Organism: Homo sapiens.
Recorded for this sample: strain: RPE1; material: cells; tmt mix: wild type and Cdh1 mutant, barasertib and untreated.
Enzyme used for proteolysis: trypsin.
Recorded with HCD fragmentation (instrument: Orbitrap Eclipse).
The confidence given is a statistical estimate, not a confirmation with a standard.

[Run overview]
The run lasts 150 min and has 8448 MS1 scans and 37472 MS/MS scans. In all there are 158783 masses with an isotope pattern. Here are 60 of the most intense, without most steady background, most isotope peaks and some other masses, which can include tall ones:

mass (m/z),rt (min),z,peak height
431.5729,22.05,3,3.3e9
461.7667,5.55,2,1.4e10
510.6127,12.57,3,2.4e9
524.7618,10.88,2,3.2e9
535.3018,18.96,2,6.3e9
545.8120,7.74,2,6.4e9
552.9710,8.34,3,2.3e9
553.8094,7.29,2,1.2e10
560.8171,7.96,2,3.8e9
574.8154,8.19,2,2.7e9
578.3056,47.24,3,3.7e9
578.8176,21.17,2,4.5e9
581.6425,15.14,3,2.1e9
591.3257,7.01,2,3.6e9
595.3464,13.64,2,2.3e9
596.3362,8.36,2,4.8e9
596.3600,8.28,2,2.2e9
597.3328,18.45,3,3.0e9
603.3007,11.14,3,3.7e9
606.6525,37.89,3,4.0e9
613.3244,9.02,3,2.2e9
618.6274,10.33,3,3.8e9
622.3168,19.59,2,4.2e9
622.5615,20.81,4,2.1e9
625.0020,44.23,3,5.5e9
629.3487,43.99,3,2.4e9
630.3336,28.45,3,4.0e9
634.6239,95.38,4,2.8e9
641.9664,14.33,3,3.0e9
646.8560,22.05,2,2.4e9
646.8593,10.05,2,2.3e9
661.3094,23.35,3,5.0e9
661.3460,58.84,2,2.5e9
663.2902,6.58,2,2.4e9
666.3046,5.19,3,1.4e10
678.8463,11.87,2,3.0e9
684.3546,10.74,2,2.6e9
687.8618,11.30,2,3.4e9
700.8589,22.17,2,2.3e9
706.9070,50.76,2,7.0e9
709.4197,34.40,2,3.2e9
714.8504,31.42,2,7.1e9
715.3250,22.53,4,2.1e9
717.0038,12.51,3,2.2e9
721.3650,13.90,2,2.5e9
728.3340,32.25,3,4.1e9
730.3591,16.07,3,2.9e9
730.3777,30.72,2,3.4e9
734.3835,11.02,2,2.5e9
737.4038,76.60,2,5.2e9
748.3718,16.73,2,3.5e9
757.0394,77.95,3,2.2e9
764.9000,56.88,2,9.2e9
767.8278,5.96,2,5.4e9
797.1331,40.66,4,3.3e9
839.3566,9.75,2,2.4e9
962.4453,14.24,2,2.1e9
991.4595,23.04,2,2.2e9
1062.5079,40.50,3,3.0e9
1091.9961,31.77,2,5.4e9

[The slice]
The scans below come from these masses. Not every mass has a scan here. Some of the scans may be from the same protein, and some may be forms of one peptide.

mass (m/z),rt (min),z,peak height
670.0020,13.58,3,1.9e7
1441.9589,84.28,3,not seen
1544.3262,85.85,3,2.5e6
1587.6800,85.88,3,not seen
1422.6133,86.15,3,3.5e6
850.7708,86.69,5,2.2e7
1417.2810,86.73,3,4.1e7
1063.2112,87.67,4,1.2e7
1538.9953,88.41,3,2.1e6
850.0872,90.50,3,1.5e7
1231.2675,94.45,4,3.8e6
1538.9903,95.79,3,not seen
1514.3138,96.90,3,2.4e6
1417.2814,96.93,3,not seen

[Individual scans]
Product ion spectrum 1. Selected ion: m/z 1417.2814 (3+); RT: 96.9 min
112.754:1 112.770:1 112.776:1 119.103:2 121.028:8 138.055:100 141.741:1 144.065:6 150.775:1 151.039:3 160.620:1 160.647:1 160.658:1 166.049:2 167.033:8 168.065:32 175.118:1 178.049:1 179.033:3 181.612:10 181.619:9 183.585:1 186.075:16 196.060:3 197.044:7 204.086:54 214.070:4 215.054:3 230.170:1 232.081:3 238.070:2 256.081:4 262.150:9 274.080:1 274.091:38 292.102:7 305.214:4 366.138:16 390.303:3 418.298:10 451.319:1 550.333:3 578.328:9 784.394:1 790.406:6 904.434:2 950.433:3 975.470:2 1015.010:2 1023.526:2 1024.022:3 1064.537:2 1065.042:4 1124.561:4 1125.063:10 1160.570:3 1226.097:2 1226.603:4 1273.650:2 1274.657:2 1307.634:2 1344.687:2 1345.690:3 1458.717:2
Interpreted peaks:
- y1, 175.12
- y2, 262.15
- b1, 418.30
- b2, 578.33
- b4, 790.41
- b5, 950.43
- b7, 1160.57
- b8, 1273.65
- b9, 1344.69
- a1, 390.30
- a2, 550.33
- HexNAc fragment, 138.06
- HexNAc fragment, 144.07
- HexNAc-2H2O, 168.07
- HexNAc-H2O, 186.08
- HexNAc, 204.09
- NeuAc-H2O, 274.09
- NeuAc, 292.10
- HexHexNAc, 366.14
- Y1²⁺, 1124.56
- Y2²⁺, 1226.10
- intact tag, 305.21
- Y1²⁺ iso1, 1125.06
- Y2²⁺ iso1, 1226.60
- b8 iso1, 1274.66
- b9 iso1, 1345.69
Assignment: (+304.21)-LC(+57.02)PDC(+57.02)PLLAPLN(+2204.77)DSR
Posterior probability: 90%
Other possibilities: n/a

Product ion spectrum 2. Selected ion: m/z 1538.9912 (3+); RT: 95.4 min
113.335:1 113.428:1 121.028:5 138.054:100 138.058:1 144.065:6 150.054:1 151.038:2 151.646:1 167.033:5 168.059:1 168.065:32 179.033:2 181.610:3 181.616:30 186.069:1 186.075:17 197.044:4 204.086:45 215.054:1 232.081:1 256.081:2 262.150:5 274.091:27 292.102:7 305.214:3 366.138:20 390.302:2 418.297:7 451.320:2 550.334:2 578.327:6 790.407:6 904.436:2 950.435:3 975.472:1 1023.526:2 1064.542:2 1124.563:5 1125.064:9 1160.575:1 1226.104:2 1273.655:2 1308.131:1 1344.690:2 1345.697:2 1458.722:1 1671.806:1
Interpreted peaks:
- y2, 262.15
- b1, 418.30
- b2, 578.33
- b4, 790.41
- b5, 950.44
- b7, 1160.58
- b8, 1273.66
- b9, 1344.69
- a1, 390.30
- a2, 550.33
- HexNAc fragment, 138.05
- HexNAc fragment, 144.07
- HexNAc-2H2O, 168.07
- HexNAc-H2O, 186.08
- HexNAc, 204.09
- NeuAc-H2O, 274.09
- NeuAc, 292.10
- HexHexNAc, 366.14
- Y1²⁺, 1124.56
- Y2²⁺, 1226.10
- intact tag, 305.21
- Y1²⁺ iso1, 1125.06
- b9 iso1, 1345.70
Assignment: (+304.21)-LC(+57.02)PDC(+57.02)PLLAPLN(+2569.90)DSR
Posterior probability: 90%
Other possibilities: n/a

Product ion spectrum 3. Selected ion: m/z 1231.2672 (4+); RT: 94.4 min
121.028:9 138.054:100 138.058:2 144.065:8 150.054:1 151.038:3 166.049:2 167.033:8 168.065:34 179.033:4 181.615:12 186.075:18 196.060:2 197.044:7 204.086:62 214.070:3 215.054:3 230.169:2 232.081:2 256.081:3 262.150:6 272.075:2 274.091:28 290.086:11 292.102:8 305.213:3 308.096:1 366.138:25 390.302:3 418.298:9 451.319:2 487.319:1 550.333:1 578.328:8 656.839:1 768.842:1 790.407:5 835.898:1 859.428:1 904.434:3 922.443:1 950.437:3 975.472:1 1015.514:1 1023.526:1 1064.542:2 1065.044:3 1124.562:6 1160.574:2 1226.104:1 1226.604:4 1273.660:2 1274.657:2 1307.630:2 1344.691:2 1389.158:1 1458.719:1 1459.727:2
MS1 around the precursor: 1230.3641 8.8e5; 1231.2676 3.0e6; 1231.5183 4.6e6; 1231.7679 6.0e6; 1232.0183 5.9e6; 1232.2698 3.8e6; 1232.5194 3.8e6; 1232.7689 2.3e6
Interpreted peaks:
- y2, 262.15
- b1, 418.30
- b2, 578.33
- b4, 790.41
- b5, 950.44
- b7, 1160.57
- b8, 1273.66
- b9, 1344.69
- a1, 390.30
- a2, 550.33
- a5, 922.44
- HexNAc fragment, 138.05
- HexNAc fragment, 144.07
- HexNAc-2H2O, 168.07
- HexNAc-H2O, 186.08
- HexNAc, 204.09
- NeuAc-H2O, 274.09
- NeuGc-H2O, 290.09
- NeuAc, 292.10
- NeuGc, 308.10
- HexHexNAc, 366.14
- Y1²⁺, 1124.56
- Y2²⁺, 1226.10
- intact tag, 305.21
- b8 iso1, 1274.66
Assignment: (+304.21)-LC(+57.02)PDC(+57.02)PLLAPLN(+2876.99)DSR
Posterior probability: 90%
Other possibilities: n/a

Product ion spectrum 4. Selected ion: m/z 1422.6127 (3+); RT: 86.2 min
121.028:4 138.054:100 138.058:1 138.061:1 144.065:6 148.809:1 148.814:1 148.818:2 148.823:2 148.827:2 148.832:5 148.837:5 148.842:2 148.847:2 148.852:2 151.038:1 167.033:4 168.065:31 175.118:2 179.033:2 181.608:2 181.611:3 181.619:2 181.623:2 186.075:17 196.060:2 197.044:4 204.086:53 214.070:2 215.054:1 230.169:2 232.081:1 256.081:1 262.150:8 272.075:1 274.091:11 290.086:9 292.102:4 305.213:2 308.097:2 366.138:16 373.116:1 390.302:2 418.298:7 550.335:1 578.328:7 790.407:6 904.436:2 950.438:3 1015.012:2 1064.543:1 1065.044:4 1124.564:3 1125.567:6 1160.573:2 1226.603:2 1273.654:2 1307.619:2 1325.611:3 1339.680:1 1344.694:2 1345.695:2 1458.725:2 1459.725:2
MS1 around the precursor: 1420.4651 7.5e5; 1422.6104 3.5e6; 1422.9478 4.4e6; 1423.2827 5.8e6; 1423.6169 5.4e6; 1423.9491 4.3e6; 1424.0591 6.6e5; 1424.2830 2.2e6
Interpreted peaks: no ion series assigned
Assignment: unassigned

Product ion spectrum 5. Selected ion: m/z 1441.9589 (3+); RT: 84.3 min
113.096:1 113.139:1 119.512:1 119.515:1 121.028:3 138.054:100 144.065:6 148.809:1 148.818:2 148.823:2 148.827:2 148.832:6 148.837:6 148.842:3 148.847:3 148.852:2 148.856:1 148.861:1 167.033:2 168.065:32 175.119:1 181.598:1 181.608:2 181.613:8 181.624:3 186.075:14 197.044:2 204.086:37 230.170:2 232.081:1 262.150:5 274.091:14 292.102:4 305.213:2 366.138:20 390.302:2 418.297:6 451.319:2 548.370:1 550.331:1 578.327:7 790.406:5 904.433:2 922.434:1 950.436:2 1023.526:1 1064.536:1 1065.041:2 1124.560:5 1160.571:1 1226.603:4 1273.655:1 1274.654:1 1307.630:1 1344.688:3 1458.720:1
Interpreted peaks: no ion series assigned
Assignment: no peptide assigned

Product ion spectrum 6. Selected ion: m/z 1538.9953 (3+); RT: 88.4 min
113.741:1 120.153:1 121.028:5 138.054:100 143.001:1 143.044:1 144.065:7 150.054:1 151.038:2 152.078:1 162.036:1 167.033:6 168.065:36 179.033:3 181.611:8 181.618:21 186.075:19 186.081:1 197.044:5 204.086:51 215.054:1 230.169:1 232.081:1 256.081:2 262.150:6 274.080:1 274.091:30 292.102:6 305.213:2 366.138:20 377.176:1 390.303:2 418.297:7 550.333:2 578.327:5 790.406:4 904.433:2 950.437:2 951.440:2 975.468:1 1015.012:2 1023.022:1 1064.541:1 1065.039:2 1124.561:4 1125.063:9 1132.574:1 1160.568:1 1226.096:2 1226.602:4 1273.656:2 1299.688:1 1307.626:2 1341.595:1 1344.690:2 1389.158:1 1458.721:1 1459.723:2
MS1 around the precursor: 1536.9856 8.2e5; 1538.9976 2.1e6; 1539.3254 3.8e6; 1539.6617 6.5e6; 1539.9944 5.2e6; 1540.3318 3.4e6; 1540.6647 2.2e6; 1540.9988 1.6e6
Interpreted peaks:
- y2, 262.15
- y3, 377.18
- b1, 418.30
- b2, 578.33
- b4, 790.41
- b5, 950.44
- b7, 1160.57
- b8, 1273.66
- b9, 1344.69
- a1, 390.30
- a2, 550.33
- a7, 1132.57
- HexNAc fragment, 138.05
- HexNAc fragment, 144.07
- HexNAc-2H2O, 168.07
- HexNAc-H2O, 186.08
- HexNAc, 204.09
- NeuAc-H2O, 274.09
- NeuAc, 292.10
- HexHexNAc, 366.14
- Y0²⁺, 1023.02
- Y1²⁺, 1124.56
- Y2²⁺, 1226.10
- intact tag, 305.21
- b5 iso1, 951.44
- Y1²⁺ iso1, 1125.06
- Y2²⁺ iso1, 1226.60
Assignment: (+304.21)-LC(+57.02)PDC(+57.02)PLLAPLN(+2569.90)DSR
Posterior probability: 90%
Other possibilities: n/a

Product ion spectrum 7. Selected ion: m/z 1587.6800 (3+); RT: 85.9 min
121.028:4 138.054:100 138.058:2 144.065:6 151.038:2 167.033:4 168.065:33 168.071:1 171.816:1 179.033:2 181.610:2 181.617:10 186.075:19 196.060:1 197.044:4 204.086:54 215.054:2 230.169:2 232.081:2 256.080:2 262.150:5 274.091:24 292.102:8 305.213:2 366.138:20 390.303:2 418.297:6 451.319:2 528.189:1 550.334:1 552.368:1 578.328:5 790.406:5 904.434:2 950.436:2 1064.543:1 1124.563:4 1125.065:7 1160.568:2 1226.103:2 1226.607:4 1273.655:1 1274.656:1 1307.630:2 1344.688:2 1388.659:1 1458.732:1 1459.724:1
Interpreted peaks:
- y2, 262.15
- b1, 418.30
- b2, 578.33
- b4, 790.41
- b5, 950.44
- b7, 1160.57
- b8, 1273.66
- b9, 1344.69
- a1, 390.30
- a2, 550.33
- HexNAc fragment, 138.05
- HexNAc fragment, 144.07
- HexNAc-2H2O, 168.07
- HexNAc-H2O, 186.08
- HexNAc, 204.09
- NeuAc-H2O, 274.09
- NeuAc, 292.10
- HexHexNAc, 366.14
- Hex2HexNAc, 528.19
- Y1²⁺, 1124.56
- Y2²⁺, 1226.10
- intact tag, 305.21
- Y1²⁺ iso1, 1125.07
- Y2²⁺ iso1, 1226.61
- b8 iso1, 1274.66
Assignment: (+304.21)-LC(+57.02)PDC(+57.02)PLLAPLNDSR with an N-glycan of about 2716 Da, composition not settled
Posterior probability: 90%
Other possibilities: n/a

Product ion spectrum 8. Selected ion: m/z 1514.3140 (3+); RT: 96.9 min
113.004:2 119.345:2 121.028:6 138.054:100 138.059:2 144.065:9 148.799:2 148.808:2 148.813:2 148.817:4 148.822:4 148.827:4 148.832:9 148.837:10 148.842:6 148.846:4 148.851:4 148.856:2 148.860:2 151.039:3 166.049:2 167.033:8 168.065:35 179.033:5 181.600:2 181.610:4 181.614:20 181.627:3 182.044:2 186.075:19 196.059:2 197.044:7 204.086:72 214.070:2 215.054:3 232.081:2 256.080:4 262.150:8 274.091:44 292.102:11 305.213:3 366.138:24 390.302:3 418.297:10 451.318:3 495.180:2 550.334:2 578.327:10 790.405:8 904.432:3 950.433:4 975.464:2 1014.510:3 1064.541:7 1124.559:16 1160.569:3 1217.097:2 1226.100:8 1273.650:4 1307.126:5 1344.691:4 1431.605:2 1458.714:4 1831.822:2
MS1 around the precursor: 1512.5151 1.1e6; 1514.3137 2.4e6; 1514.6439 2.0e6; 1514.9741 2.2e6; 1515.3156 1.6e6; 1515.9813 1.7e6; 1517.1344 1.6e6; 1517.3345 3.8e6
Interpreted peaks:
- y2, 262.15
- b1, 418.30
- b2, 578.33
- b4, 790.41
- b5, 950.43
- b7, 1160.57
- b8, 1273.65
- b9, 1344.69
- a1, 390.30
- a2, 550.33
- HexNAc fragment, 138.05
- HexNAc fragment, 144.07
- HexNAc-2H2O, 168.07
- HexNAc-H2O, 186.08
- HexNAc, 204.09
- NeuAc-H2O, 274.09
- NeuAc, 292.10
- HexHexNAc, 366.14
- Y1²⁺, 1124.56
- Y2²⁺, 1226.10
- Y3²⁺, 1307.13
- intact tag, 305.21
Assignment: (+304.21)-LC(+57.02)PDC(+57.02)PLLAPLN(+2495.87)DSR
Posterior probability: 90%
Other possibilities: n/a

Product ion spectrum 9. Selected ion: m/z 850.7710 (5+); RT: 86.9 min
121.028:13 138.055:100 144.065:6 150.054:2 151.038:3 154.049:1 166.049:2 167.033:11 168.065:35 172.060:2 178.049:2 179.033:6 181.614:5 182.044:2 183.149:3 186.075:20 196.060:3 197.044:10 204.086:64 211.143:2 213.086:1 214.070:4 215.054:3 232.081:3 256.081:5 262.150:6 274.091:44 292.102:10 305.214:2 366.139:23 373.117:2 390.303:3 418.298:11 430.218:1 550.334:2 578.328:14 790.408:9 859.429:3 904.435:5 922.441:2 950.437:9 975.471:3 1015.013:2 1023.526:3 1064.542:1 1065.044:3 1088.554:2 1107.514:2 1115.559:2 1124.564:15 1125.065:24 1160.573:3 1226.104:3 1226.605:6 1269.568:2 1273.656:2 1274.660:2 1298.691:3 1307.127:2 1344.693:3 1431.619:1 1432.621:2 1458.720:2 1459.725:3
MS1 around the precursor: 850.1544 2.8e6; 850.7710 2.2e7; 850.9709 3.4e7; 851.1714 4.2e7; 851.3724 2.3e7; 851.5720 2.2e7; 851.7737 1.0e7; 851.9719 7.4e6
Interpreted peaks:
- y2, 262.15
- b1, 418.30
- b2, 578.33
- b4, 790.41
- b5, 950.44
- b7, 1160.57
- b8, 1273.66
- b9, 1344.69
- a1, 390.30
- a2, 550.33
- a5, 922.44
- HexNAc fragment, 138.06
- HexNAc fragment, 144.07
- HexNAc-2H2O, 168.07
- HexNAc-H2O, 186.08
- HexNAc, 204.09
- NeuAc-H2O, 274.09
- NeuAc, 292.10
- HexHexNAc, 366.14
- Y1²⁺, 1124.56
- Y2²⁺, 1226.10
- Y3²⁺, 1307.13
- internal-PL-CO, 183.15
- internal-PL, 211.14
- internal-PD, 213.09
- internal-C(+57.02)PD, 373.12
- intact tag, 305.21
- Y1²⁺ iso1, 1125.07
- Y2²⁺ iso1, 1226.61
- b8 iso1, 1274.66
Assignment: (+304.21)-LC(+57.02)PDC(+57.02)PLLAPLN(+2204.77)DSR
Posterior probability: 90%
Other possibilities: n/a

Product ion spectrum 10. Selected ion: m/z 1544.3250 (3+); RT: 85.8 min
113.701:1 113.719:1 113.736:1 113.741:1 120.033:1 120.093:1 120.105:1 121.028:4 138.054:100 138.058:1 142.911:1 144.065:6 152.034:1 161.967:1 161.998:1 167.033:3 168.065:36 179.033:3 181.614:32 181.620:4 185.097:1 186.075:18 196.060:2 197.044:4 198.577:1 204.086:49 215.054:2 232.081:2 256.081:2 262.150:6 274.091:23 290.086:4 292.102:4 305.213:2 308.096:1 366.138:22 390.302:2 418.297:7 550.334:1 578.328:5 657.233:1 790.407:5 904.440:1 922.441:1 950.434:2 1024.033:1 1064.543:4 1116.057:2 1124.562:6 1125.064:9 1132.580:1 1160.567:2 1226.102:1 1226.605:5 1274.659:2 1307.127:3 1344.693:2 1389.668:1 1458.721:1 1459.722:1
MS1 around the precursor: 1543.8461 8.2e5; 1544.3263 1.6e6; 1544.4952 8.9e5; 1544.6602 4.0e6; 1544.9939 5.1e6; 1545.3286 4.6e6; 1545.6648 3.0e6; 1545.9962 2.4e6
Interpreted peaks:
- y2, 262.15
- b1, 418.30
- b2, 578.33
- b4, 790.41
- b5, 950.43
- b7, 1160.57
- b9, 1344.69
- a1, 390.30
- a2, 550.33
- a5, 922.44
- a7, 1132.58
- HexNAc fragment, 138.05
- HexNAc fragment, 144.07
- HexNAc-2H2O, 168.07
- HexNAc-H2O, 186.08
- HexNAc, 204.09
- NeuAc-H2O, 274.09
- NeuGc-H2O, 290.09
- NeuAc, 292.10
- NeuGc, 308.10
- HexHexNAc, 366.14
- HexHexNAcNeuAc, 657.23
- Y1²⁺, 1124.56
- Y2²⁺, 1226.10
- Y3²⁺, 1307.13
- intact tag, 305.21
- Y1²⁺ iso1, 1125.06
Assignment: (+304.21)-LC(+57.02)PDC(+57.02)PLLAPLN(+2585.90)DSR
Posterior probability: 90%
Other possibilities: n/a

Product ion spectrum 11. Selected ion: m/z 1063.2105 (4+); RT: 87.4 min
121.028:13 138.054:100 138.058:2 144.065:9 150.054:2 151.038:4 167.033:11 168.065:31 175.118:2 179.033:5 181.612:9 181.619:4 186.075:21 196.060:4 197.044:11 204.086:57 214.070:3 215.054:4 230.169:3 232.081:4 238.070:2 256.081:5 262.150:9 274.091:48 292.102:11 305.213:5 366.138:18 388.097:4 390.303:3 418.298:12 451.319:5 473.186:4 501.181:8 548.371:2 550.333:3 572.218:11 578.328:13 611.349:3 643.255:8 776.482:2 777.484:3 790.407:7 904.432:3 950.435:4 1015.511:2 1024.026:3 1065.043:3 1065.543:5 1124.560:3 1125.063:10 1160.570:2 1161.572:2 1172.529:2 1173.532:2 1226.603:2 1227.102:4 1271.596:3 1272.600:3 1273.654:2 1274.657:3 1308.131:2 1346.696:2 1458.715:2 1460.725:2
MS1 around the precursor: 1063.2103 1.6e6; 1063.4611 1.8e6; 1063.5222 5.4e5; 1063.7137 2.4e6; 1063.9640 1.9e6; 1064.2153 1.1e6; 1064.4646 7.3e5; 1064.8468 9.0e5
Interpreted peaks: no ion series assigned
Assignment: unknown

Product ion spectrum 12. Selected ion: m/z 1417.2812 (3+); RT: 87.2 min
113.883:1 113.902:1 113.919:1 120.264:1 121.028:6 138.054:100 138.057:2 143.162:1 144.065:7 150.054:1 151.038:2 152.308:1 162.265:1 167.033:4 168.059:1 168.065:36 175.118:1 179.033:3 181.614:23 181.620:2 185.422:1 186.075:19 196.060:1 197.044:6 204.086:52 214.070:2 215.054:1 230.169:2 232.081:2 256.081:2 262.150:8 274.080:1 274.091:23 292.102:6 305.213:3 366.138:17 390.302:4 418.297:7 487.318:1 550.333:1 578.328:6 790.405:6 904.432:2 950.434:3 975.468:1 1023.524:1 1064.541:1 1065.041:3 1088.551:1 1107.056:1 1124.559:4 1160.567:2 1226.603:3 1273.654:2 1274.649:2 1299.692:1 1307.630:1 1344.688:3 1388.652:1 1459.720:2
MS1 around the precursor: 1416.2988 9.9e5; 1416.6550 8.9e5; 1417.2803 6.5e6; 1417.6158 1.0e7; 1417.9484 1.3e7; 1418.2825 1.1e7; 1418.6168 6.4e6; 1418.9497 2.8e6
Interpreted peaks: no ion series assigned
Assignment: none found

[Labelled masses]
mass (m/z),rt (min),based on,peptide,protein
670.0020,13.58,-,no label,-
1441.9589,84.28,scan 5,no label,-
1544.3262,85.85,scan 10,(+304.21)-LC(+57.02)PDC(+57.02)PLLAPLN(+2585.90)DSR,"AHSG of Bos taurus, a contaminant"
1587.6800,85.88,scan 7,"(+304.21)-LC(+57.02)PDC(+57.02)PLLAPLNDSR with an N-glycan of about 2716 Da, composition not settled","AHSG of Bos taurus, a contaminant"
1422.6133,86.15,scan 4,no label,-
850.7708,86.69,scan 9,(+304.21)-LC(+57.02)PDC(+57.02)PLLAPLN(+2204.77)DSR,"AHSG of Bos taurus, a contaminant"
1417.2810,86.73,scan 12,no label,-
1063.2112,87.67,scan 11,no label,-
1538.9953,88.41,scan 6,(+304.21)-LC(+57.02)PDC(+57.02)PLLAPLN(+2569.90)DSR,"AHSG of Bos taurus, a contaminant"
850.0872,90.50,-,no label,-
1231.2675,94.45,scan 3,(+304.21)-LC(+57.02)PDC(+57.02)PLLAPLN(+2876.99)DSR,"AHSG of Bos taurus, a contaminant"
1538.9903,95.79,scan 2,(+304.21)-LC(+57.02)PDC(+57.02)PLLAPLN(+2569.90)DSR,"AHSG of Bos taurus, a contaminant"
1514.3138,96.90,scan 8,(+304.21)-LC(+57.02)PDC(+57.02)PLLAPLN(+2495.87)DSR,"AHSG of Bos taurus, a contaminant"
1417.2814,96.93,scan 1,(+304.21)-LC(+57.02)PDC(+57.02)PLLAPLN(+2204.77)DSR,"AHSG of Bos taurus, a contaminant"